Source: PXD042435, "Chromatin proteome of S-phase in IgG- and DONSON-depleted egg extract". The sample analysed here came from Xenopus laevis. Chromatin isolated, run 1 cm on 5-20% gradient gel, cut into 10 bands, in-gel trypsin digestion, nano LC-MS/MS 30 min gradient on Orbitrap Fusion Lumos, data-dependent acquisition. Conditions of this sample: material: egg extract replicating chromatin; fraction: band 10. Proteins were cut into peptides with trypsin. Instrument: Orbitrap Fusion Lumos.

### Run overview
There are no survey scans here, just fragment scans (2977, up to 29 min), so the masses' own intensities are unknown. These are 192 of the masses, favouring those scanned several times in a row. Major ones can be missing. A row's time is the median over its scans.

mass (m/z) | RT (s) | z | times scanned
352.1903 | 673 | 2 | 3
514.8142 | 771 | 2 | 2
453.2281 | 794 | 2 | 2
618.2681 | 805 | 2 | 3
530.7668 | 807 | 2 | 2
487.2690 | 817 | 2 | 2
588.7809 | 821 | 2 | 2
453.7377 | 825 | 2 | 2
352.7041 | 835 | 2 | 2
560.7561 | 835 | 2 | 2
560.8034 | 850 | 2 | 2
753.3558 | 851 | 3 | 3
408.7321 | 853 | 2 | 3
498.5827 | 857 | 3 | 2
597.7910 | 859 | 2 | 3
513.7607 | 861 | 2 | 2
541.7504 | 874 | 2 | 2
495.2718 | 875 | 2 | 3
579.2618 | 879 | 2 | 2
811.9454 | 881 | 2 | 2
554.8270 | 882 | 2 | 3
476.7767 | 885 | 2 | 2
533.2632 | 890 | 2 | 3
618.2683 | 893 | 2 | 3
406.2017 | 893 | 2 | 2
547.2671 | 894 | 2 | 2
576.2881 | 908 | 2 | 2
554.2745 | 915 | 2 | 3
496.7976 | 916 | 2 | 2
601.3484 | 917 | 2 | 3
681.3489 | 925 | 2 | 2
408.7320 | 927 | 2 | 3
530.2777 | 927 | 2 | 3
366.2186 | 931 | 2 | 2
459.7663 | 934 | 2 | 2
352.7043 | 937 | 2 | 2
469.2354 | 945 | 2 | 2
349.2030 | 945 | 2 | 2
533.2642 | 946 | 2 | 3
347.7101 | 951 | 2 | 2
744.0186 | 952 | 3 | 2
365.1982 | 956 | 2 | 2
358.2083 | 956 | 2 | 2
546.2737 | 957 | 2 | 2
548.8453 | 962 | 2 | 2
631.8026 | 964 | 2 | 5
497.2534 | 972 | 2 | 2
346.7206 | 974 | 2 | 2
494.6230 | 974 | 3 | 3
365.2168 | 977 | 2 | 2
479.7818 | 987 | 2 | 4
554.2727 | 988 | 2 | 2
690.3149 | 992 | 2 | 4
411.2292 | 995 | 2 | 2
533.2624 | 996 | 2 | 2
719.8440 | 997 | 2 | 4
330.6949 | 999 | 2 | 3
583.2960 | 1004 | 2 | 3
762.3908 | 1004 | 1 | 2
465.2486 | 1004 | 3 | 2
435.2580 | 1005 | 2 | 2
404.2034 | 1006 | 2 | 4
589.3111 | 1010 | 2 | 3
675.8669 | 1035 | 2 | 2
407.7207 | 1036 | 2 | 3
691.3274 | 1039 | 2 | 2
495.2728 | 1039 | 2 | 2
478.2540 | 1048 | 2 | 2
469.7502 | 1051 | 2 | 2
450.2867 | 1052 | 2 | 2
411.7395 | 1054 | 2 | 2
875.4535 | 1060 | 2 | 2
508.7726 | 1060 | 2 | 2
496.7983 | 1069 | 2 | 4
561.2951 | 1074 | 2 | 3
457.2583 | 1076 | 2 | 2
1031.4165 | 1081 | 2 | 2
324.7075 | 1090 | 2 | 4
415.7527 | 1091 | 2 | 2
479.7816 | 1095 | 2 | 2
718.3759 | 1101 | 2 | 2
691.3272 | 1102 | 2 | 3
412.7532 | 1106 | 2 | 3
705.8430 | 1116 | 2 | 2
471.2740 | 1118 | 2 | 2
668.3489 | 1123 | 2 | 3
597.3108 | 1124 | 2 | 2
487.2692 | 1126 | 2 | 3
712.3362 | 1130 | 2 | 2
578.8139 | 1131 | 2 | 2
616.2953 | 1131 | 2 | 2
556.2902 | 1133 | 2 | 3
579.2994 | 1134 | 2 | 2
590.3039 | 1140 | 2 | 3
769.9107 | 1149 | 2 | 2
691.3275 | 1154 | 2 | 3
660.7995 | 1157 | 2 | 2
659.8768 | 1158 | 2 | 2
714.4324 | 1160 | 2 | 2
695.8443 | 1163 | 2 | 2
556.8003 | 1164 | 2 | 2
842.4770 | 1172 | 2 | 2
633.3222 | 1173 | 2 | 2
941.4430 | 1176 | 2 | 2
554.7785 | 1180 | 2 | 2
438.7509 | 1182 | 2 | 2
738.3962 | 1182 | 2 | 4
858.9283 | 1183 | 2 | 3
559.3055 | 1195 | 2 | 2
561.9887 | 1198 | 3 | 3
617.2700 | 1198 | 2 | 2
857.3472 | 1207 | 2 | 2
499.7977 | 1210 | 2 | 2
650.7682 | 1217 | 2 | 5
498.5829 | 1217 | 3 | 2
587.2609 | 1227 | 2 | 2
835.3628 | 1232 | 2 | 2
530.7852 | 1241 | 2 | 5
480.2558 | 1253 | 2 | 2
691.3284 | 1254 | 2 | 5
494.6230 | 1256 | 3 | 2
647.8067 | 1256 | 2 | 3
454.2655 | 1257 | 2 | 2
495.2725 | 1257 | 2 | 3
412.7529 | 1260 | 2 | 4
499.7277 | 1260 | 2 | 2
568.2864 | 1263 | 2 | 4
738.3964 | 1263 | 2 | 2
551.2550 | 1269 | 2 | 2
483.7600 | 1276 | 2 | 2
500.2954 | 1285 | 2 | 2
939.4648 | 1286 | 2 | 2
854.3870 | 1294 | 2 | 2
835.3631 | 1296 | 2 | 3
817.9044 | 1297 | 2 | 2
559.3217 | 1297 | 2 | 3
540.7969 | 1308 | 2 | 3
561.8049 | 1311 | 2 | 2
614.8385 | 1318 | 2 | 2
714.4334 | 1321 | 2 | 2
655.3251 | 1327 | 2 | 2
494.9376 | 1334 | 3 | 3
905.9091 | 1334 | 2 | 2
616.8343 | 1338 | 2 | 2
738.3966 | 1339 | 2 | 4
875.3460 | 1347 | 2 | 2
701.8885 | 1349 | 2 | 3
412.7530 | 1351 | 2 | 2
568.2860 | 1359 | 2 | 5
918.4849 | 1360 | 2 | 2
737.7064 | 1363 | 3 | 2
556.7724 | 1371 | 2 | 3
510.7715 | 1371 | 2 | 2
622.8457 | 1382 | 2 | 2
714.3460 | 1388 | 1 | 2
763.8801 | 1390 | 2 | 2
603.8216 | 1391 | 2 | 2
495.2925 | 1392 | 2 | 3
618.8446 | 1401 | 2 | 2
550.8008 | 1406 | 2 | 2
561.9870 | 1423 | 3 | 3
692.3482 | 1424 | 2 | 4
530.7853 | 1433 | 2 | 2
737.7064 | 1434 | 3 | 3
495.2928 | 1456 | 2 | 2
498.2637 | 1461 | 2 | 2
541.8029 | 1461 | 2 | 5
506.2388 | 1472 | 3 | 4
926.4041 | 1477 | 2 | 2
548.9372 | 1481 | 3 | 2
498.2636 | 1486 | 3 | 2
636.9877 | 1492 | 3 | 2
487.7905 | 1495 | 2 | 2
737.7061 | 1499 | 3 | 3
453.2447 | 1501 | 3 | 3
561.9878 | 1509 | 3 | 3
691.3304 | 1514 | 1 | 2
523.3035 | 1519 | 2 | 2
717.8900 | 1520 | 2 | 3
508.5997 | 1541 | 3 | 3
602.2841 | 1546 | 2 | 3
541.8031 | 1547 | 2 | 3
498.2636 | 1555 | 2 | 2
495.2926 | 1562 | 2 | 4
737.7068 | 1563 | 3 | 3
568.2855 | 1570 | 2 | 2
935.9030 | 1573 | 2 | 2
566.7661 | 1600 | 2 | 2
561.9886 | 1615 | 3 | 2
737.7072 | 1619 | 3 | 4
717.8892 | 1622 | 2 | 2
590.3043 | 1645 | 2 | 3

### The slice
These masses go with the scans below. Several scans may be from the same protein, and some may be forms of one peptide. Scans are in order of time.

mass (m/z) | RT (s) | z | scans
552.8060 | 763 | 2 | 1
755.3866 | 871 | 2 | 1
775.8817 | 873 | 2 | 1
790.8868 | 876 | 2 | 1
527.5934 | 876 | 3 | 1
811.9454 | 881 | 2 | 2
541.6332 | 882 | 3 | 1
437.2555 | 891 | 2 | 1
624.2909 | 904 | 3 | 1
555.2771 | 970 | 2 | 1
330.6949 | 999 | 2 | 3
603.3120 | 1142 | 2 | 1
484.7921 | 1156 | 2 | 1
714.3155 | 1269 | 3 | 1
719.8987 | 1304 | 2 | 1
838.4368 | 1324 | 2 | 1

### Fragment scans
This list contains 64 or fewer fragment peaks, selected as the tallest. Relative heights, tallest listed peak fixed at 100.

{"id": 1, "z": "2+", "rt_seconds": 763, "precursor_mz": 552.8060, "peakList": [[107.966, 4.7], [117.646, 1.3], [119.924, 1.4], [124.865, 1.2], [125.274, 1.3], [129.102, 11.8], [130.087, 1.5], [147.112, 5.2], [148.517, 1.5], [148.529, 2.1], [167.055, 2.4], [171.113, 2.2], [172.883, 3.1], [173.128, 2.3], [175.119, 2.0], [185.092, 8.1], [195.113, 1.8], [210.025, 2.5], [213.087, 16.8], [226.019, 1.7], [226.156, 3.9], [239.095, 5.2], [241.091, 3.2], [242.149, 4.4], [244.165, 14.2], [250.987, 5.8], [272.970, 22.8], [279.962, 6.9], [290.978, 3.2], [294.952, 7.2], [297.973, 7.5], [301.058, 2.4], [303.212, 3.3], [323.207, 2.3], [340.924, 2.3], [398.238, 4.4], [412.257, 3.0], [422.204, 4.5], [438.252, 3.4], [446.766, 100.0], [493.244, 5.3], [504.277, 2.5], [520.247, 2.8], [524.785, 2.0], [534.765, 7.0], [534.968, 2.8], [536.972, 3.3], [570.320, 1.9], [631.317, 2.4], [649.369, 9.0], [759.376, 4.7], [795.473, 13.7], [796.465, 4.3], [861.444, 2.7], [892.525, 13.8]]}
Annotation: 147.11 -> y1 +K; 244.17 -> y2 +P; 412.26 -> y4 +PA; 242.15 -> y5^2+ +A; 570.32 -> y6 +S; 795.47 -> y8 +PK; 398.24 -> y8^2+; 892.53 -> y9 +P; 446.77 -> y9^2+; 504.28 -> y10^2+ +D; 213.09 -> b2 +PD; 861.44 -> b9; 129.10 -> y1-18; 130.09 -> y1-17; 226.16 -> y2-18; 438.25 -> y9-17^2+; 185.09 -> a2; 195.11 -> int. PP; 323.21 -> int. PPK
Assignment: PDPPKSAPAPK, near certain
From: a variant or close relative of Histone H4 (XELAEV_18028549mg, A0A974CQL4)

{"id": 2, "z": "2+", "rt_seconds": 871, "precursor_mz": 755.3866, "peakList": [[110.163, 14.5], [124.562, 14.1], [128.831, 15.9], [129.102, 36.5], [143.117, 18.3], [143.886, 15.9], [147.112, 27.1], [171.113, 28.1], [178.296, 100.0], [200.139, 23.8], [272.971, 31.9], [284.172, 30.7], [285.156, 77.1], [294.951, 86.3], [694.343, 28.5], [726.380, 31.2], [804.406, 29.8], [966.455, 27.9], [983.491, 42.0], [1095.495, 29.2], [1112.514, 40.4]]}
Annotation: 147.11 -> y1 +K; 284.17 -> y2 +H; 983.49 -> y8; 171.11 -> b2 +VA; 285.16 -> b3 +N; 129.10 -> y1-18; 966.46 -> y8-17; 143.12 -> a2
Assignment: VANLEQENQSLHK, near certain
From: Elongation factor 1-delta (eef1d.L, A0A8J0VMP7)

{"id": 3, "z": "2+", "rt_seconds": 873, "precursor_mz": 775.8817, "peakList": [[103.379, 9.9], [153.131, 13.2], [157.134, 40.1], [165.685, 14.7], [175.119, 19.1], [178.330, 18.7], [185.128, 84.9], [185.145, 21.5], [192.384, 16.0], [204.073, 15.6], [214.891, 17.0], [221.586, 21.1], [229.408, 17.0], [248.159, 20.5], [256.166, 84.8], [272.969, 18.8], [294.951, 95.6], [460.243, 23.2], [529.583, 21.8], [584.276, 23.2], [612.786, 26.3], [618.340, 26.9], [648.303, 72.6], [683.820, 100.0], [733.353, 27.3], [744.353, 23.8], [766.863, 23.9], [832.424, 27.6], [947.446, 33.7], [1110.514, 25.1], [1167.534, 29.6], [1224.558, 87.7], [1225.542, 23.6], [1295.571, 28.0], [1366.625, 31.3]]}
Annotation: 175.12 -> y1 +R; 618.34 -> y5; 733.35 -> y6 +D; 832.42 -> y7 +V; 947.45 -> y8 +D; 1110.51 -> y9 +Y; 1167.53 -> y10 +G; 584.28 -> y10^2+; 1224.56 -> y11 +G; 612.79 -> y11^2+; 648.30 -> y12^2+ +A; 1366.63 -> y13 +A; 683.82 -> y13^2+; 185.13 -> b2 +AL; 256.17 -> b3 +A; 157.13 -> a2; 766.86 -> precursor-18^2+
Assignment: ALAAGGYDVDKNNSR, near certain
From: Histone H2B (XELAEV_18026396mg, A0A974CUE4)

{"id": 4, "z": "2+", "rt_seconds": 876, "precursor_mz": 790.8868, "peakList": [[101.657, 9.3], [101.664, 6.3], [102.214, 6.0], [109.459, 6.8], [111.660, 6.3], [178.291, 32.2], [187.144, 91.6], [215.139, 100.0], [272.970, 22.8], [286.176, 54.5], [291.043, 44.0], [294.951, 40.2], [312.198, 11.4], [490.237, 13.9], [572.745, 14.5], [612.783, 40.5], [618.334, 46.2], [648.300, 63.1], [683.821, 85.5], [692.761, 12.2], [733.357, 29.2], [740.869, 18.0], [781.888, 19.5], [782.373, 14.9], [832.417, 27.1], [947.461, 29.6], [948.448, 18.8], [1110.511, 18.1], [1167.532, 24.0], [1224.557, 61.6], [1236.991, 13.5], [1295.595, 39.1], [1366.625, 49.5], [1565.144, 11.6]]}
Annotation: 490.24 -> y4; 618.33 -> y5 +K; 733.36 -> y6 +D; 947.46 -> y8 +DV; 1110.51 -> y9 +Y; 1167.53 -> y10 +G; 1224.56 -> y11 +G; 612.78 -> y11^2+; 1295.60 -> y12 +A; 648.30 -> y12^2+; 1366.63 -> y13 +A; 683.82 -> y13^2+; 215.14 -> b2 +TL; 286.18 -> b3 +A; 187.14 -> a2; 782.37 -> precursor-17^2+
Assignment: TLAAGGYDVDKNNSR, near certain
From: Histone H1A (P06892)

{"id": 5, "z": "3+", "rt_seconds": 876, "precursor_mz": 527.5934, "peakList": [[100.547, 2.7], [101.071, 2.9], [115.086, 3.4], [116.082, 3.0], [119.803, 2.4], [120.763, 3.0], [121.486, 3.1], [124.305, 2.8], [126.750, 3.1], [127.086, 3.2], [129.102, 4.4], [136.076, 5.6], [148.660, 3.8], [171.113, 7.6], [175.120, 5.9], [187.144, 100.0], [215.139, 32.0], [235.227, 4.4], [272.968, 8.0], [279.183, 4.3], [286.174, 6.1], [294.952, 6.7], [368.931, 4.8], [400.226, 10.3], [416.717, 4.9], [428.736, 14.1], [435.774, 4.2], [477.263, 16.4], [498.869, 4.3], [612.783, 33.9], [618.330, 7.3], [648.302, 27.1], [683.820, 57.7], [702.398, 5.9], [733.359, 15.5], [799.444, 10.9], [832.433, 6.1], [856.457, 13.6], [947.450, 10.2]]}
Same neutral mass as scan 4, at another charge and at about the same time. The peaks in common include scan 4's b2, b3, y5, y6, y8, y11^2+, y12^2+ and y13^2+.
Annotation: 175.12 -> y1 +R; 618.33 -> y5; 733.36 -> y6 +D; 832.43 -> y7 +V; 416.72 -> y7^2+; 947.45 -> y8 +D; 612.78 -> y11^2+ +GGY; 648.30 -> y12^2+ +A; 683.82 -> y13^2+ +A; 215.14 -> b2 +TL; 286.17 -> b3 +A; 187.14 -> a2; 136.08 -> Imm-Y
Assignment: TLAAGGYDVDKNNSR, near certain
From: Histone H1A (P06892)

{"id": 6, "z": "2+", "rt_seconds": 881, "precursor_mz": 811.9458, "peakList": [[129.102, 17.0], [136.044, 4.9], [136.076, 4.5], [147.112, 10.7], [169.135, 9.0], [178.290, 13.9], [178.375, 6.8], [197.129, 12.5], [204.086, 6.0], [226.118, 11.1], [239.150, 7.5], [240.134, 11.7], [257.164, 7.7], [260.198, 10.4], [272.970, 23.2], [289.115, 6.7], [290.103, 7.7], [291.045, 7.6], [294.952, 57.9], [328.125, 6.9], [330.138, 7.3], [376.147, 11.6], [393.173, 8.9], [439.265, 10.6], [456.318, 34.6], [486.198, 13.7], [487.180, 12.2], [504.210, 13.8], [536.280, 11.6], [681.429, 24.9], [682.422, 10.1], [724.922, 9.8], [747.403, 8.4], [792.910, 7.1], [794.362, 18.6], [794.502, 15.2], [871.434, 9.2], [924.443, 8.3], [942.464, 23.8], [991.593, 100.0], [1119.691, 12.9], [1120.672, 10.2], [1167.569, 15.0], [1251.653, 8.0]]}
Annotation: 147.11 -> y1 +K; 260.20 -> y2 +I; 456.32 -> y4 +PV; 681.43 -> y6 +PQ; 991.59 -> y10; 1119.69 -> y11 +K; 724.92 -> y14^2+ +NSQ; 289.12 -> b3 +SSN; 376.15 -> b4 +S; 504.21 -> b5 +Q; 871.43 -> b9; 942.46 -> b10 +A; 1167.57 -> b12 +PQ; 129.10 -> y1-18; 439.27 -> y9-17^2+; 486.20 -> b5-18; 487.18 -> b5-17; 924.44 -> b10-18; 169.14 -> int. PV-28; 197.13 -> int. PV; 226.12 -> int. PQ; 240.13 -> int. PAA; 257.16 -> int. QK; 330.14 -> int. NSQ; 536.28 -> int. PAAAPQ
Assignment: SSNSQKPAAAPQPVIK, near certain
From: Elongation factor 1-delta (eef1d.L, A0A8J0VMP7)

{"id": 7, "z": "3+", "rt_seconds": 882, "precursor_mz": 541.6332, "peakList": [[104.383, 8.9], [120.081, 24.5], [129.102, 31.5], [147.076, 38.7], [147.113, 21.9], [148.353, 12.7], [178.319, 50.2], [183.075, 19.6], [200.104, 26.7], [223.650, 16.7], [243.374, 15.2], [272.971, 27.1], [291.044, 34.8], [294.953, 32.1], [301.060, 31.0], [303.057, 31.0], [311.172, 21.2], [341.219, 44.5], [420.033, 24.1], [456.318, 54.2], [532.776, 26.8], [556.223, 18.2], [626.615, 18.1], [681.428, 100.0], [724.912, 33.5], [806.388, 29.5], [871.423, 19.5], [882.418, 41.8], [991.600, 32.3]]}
The same neutral mass as scan 6, in a different charge state and at about the same time. Recurring here: that scan's b9, y1, y4, y6, y10 and y14^2+.
Annotation: 147.11 -> y1 +K; 456.32 -> y4 +PVI; 681.43 -> y6 +PQ; 341.22 -> y6^2+; 991.60 -> y10; 724.91 -> y14^2+; 871.42 -> b9; 129.10 -> y1-18; 147.08 -> a2; 311.17 -> int. PAAA
Assignment: SSNSQKPAAAPQPVIK, very likely
From: Elongation factor 1-delta (eef1d.L, A0A8J0VMP7)

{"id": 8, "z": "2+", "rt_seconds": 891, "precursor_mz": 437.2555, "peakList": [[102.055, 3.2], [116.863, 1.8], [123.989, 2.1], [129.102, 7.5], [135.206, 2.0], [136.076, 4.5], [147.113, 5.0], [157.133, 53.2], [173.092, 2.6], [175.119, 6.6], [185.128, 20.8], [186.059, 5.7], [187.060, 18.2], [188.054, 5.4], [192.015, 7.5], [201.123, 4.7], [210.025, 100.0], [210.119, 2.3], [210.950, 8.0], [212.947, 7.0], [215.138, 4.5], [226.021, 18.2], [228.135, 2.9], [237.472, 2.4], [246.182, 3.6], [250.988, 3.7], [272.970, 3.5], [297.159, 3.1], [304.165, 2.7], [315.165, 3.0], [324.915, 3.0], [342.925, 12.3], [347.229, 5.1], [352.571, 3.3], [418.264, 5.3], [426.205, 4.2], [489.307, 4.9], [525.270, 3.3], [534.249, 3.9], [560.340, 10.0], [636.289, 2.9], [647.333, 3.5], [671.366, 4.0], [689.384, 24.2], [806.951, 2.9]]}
Annotation: 147.11 -> y1 +K; 246.18 -> y2 +V; 347.23 -> y3 +T; 418.26 -> y4 +A; 489.31 -> y5 +A; 560.34 -> y6 +A; 689.38 -> y7 +E; 185.13 -> b2 +AL; 129.10 -> y1-18; 201.12 -> y4-17^2+; 671.37 -> y7-18; 157.13 -> a2; 315.17 -> int. AAAT; 102.06 -> Imm-E
Assignment: ALEAAATVK, near certain
From: Borealin (cdca8, Q3KPK4)

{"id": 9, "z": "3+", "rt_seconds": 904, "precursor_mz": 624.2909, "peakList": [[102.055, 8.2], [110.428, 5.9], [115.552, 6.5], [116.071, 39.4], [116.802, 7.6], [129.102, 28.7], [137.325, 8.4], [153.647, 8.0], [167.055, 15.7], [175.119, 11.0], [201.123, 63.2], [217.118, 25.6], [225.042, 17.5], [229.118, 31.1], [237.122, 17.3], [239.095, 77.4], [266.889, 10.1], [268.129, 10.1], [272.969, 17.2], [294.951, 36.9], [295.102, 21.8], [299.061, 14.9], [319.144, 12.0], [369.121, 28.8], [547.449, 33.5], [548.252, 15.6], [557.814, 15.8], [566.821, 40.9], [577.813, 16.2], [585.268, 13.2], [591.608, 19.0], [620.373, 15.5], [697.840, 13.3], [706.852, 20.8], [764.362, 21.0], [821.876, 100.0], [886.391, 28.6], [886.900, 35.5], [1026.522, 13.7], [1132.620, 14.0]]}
Annotation: 175.12 -> y1 +R; 1026.52 -> y8; 577.81 -> y9^2+ +K; 706.85 -> y11^2+ +EE; 764.36 -> y12^2+ +D; 821.88 -> y13^2+ +D; 548.25 -> y13^3+; 886.39 -> y14^2+ +E; 229.12 -> b2 +VE; 697.84 -> y11-18^2+; 201.12 -> a2; 102.06 -> Imm-E; 886.90 -> y14^2+ 13C
Assignment: VEDDEEKC(+57.02)EHQLALR, near certain
From: Nucleoplasmin (P05221)

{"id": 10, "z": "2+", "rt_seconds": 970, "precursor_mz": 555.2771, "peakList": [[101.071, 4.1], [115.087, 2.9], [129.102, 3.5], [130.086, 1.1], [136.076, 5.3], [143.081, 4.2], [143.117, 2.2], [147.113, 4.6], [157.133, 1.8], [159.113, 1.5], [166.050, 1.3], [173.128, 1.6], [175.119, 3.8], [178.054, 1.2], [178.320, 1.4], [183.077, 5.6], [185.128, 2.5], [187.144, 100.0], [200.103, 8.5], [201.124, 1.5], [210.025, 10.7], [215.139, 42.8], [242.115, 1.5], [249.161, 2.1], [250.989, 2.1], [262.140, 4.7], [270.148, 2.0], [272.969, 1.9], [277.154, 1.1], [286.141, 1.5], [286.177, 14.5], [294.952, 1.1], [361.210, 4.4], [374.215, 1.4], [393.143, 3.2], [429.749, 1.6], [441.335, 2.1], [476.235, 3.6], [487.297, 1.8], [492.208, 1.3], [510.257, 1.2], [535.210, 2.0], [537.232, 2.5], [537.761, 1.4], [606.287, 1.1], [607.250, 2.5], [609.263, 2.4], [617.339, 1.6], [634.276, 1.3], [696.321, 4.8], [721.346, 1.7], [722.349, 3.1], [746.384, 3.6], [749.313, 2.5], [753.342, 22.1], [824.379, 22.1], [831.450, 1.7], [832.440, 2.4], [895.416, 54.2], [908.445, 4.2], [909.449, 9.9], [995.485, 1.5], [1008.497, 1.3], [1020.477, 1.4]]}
Against scan 5, this peptide measures about 471.22 Da lighter. Shared peaks include scan 5's b2 and b3. Moved by the same mass: scan 5's y5 to 147.11 (y1 here), y6 to 262.14 (y2 here), y7 to 361.21 (y3 here), y8 to 476.24 (y4 here).
Annotation: 147.11 -> y1 +K; 262.14 -> y2 +D; 361.21 -> y3 +V; 476.24 -> y4 +D; 696.32 -> y6 +GY; 753.34 -> y7 +G; 824.38 -> y8 +A; 895.42 -> y9 +A; 1008.50 -> y10 +L; 215.14 -> b2 +TL; 286.18 -> b3 +A; 129.10 -> y1-18; 130.09 -> y1-17; 187.14 -> a2; 115.09 -> int. AA-28; 143.08 -> int. AA; 157.13 -> int. LA-28; 185.13 -> int. LA; 393.14 -> int. GGYD; 136.08 -> Imm-Y
Assignment: TLAAGGYDVDK, near certain
From: Histone H1A (P06892)
Further peaks fit a co-eluting peptide: AQYEEIAQR [z=2] - 175.12 -> y1; 200.10 -> b2; 374.22 -> y3; 487.30 -> y4; 492.21 -> b4; 908.45 -> y7

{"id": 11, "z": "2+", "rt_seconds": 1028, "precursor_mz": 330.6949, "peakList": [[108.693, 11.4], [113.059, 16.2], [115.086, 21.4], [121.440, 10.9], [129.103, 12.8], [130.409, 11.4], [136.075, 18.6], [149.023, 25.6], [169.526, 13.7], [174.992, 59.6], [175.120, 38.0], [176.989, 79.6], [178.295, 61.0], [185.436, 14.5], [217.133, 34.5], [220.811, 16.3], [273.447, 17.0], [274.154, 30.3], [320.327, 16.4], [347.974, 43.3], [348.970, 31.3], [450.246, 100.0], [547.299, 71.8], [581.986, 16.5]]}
Annotation: -
Assignment: none found

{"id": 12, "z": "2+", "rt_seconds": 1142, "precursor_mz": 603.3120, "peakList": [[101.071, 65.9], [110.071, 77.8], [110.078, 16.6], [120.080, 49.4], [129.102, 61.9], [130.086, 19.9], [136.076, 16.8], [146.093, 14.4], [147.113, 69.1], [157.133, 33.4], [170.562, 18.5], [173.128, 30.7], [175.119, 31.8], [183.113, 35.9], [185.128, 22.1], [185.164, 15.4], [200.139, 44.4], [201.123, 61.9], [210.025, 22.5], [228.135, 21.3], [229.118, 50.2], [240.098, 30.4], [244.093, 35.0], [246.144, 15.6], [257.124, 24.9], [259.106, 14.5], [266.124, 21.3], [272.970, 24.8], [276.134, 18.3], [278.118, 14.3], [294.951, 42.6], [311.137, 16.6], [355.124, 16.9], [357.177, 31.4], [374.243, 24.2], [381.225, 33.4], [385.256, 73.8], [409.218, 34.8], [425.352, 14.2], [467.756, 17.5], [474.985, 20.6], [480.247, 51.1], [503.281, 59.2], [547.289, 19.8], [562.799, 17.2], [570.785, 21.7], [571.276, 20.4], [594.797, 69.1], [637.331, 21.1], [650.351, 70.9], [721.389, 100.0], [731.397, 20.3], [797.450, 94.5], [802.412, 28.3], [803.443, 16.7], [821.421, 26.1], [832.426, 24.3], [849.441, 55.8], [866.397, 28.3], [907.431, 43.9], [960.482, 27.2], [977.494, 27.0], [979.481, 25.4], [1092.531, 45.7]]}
Annotation: 147.11 -> y1 +K; 374.24 -> y3 +NI; 503.28 -> y4 +E; 650.35 -> y5 +F; 721.39 -> y6 +A; 849.44 -> y7 +Q; 977.49 -> y8 +Q; 1092.53 -> y9 +D; 229.12 -> b2 +LD; 357.18 -> b3 +Q; 129.10 -> y1-18; 130.09 -> y1-17; 832.43 -> y7-17; 960.48 -> y8-17; 480.25 -> y8-18^2+; 201.12 -> a2; 594.80 -> precursor-17^2+; 101.07 -> Imm-Q; 120.08 -> Imm-F
Assignment: LDQQAFENIK, near certain
From: Borealin (cdca8, Q3KPK4)

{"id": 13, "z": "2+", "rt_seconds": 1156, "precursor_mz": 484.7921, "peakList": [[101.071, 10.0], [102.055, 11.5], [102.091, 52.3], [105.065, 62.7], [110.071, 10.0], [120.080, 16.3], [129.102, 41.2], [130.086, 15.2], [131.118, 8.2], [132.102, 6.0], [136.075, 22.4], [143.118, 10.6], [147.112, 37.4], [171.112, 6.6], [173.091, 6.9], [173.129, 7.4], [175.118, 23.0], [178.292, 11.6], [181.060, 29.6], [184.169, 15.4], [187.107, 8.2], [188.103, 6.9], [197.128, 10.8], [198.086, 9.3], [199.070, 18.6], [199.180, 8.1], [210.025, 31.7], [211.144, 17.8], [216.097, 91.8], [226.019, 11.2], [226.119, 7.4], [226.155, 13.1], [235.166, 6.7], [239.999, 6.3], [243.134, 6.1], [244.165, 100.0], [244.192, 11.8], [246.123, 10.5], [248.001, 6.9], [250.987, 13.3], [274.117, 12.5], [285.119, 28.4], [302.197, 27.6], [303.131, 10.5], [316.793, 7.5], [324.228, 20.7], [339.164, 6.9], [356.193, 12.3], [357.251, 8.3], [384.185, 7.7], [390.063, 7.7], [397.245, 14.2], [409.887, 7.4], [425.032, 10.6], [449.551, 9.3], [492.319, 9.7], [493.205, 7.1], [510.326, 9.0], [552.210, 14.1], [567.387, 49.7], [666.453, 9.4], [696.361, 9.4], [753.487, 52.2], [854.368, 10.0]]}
Annotation: 147.11 -> y1 +K; 244.17 -> y2 +P; 357.25 -> y3 +I; 567.39 -> y5 +PL; 666.45 -> y6 +V; 753.49 -> y7 +S; 216.10 -> b2 +SQ; 303.13 -> b3 +S; 129.10 -> y1-18; 130.09 -> y1-17; 226.16 -> y2-18; 198.09 -> b2-18; 199.07 -> b2-17; 285.12 -> b3-18; 384.19 -> b4-18; 188.10 -> a2; 324.23 -> int. PLI; 397.25 -> int. SVPL; 101.07 -> Imm-Q
Assignment: SQSVPLIPK, very likely
From: O-acyltransferase (dgat1.L, A0A974CS42)

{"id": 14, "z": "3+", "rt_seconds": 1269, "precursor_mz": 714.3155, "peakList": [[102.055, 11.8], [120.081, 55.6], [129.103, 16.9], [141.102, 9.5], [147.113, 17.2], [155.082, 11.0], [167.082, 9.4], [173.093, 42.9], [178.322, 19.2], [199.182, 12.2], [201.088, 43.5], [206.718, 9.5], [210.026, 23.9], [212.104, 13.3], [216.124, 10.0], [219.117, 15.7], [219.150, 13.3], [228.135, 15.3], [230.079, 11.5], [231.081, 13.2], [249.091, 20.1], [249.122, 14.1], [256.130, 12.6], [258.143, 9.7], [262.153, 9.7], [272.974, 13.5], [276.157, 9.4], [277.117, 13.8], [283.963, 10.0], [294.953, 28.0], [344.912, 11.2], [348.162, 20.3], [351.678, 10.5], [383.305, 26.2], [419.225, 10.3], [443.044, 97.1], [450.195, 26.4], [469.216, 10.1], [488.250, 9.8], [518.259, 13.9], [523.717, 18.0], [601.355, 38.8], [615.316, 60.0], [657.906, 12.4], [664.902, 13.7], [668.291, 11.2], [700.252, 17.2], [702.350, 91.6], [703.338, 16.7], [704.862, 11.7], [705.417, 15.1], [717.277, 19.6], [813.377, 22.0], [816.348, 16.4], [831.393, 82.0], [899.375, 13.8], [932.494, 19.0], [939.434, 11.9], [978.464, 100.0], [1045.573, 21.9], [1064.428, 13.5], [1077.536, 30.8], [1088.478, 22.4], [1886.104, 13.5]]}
Annotation: 147.11 -> y1 +K; 276.16 -> y2 +E; 518.26 -> y4 +NQ; 615.32 -> y5 +P; 702.35 -> y6 +S; 351.68 -> y6^2+; 831.39 -> y7 +E; 978.46 -> y8 +F; 1077.54 -> y9 +V; 201.09 -> b2 +AE; 717.28 -> b7; 816.35 -> b8 +V; 1064.43 -> b10 +TM(+15.99); 129.10 -> y1-18; 258.14 -> y2-18; 813.38 -> y7-18; 700.25 -> b7-17; 899.38 -> b9-18; 173.09 -> a2; 212.10 -> int. PN; 230.08 -> int. DN; 231.08 -> int. TM(+15.99)-18; 249.09 -> int. TM(+15.99); 348.16 -> int. VTM(+15.99); 102.06 -> Imm-E; 120.08 -> Imm-F
Assignment: AEDNADTVTM(+15.99)VFESPNQEK, near certain
From: Proliferating cell nuclear antigen (pcna, P18248)

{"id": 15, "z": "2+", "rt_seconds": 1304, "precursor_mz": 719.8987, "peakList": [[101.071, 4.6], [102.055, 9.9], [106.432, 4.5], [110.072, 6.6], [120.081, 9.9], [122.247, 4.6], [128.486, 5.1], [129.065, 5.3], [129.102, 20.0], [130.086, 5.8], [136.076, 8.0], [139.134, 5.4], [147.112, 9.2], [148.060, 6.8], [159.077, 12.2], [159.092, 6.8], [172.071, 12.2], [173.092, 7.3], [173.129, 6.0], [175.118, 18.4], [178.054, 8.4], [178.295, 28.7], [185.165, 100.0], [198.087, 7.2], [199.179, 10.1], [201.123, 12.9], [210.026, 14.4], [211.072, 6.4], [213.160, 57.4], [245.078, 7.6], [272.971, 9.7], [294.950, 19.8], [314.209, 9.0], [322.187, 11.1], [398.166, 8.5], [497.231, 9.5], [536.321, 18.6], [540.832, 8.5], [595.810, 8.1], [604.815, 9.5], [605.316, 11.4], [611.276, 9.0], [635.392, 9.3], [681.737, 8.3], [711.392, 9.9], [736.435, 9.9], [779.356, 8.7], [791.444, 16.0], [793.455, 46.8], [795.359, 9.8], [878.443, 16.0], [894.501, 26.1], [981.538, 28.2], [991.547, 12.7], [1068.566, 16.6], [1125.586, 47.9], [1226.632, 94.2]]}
Annotation: 175.12 -> y1 +R; 322.19 -> y2 +F; 536.32 -> y4 +TI; 635.39 -> y5 +V; 736.44 -> y6 +T; 793.46 -> y7 +G; 894.50 -> y8 +T; 981.54 -> y9 +S; 1068.57 -> y10 +S; 1125.59 -> y11 +G; 1226.63 -> y12 +T; 213.16 -> b2 +IV; 314.21 -> b3 +T; 604.82 -> y12-18^2+; 185.17 -> a2; 711.39 -> precursor-17^2+; 159.08 -> int. TG; 173.13 -> int. VT-28; 201.12 -> int. VT; 120.08 -> Imm-F; 605.32 -> y12-18^2+ 13C
Assignment: IVTGSSTGTVTIFR, near certain
From: MGC154553 protein (nup43.S, Q05AW3)

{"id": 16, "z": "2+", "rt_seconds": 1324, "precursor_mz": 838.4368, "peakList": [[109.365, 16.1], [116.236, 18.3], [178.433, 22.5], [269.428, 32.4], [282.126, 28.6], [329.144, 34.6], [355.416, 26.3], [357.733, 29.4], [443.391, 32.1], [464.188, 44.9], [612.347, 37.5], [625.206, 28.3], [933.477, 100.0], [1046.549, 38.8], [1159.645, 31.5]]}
Annotation: 612.35 -> y6; 933.48 -> y9 +GYT; 1046.55 -> y10 +L; 1159.65 -> y11 +L; 329.14 -> b3 +QAE
Assignment: QAETSLLGYTPAATPR, very likely
From: Borealin (cdca8, Q3KPK4)

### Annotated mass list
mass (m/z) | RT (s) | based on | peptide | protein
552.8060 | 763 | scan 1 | PDPPKSAPAPK | a variant or close relative of Histone H4 (A0A974CQL4)
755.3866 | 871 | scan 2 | VANLEQENQSLHK | eef1d.L
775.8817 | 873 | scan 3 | ALAAGGYDVDKNNSR | Histone H2B (A0A974CUE4)
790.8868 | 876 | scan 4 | TLAAGGYDVDKNNSR | Histone H1A (P06892)
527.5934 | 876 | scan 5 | TLAAGGYDVDKNNSR | Histone H1A (P06892)
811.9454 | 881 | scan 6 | SSNSQKPAAAPQPVIK | eef1d.L
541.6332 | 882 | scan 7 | SSNSQKPAAAPQPVIK | eef1d.L
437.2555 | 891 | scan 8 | ALEAAATVK | cdca8
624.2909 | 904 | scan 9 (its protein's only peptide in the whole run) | VEDDEEKC(+57.02)EHQLALR | Nucleoplasmin (P05221) (rests on one peptide)
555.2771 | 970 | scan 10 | TLAAGGYDVDK | Histone H1A (P06892)
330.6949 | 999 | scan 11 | unlabelled | -
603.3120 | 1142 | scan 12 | LDQQAFENIK | cdca8
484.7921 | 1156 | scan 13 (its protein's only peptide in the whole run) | SQSVPLIPK | dgat1.L (rests on one peptide)
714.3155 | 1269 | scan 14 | AEDNADTVTM(+15.99)VFESPNQEK | pcna
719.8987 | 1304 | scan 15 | IVTGSSTGTVTIFR | nup43.S
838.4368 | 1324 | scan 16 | QAETSLLGYTPAATPR | cdca8

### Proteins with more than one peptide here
- Scans 2, 6 and 7: 2 peptides of Elongation factor 1-delta (eef1d.L, A0A8J0VMP7). These scans cover residues 515-527 and 549-564 of its 715 residues.
- Scans 4, 5 and 10: 2 peptides of Histone H1A (P06892). These scans cover residues 71-85 of its 210 residues.
- Scans 8, 12 and 16: 3 peptides of Borealin (cdca8, Q3KPK4). These scans cover residues 83-91, 179-194 and 257-266 of its 280 residues.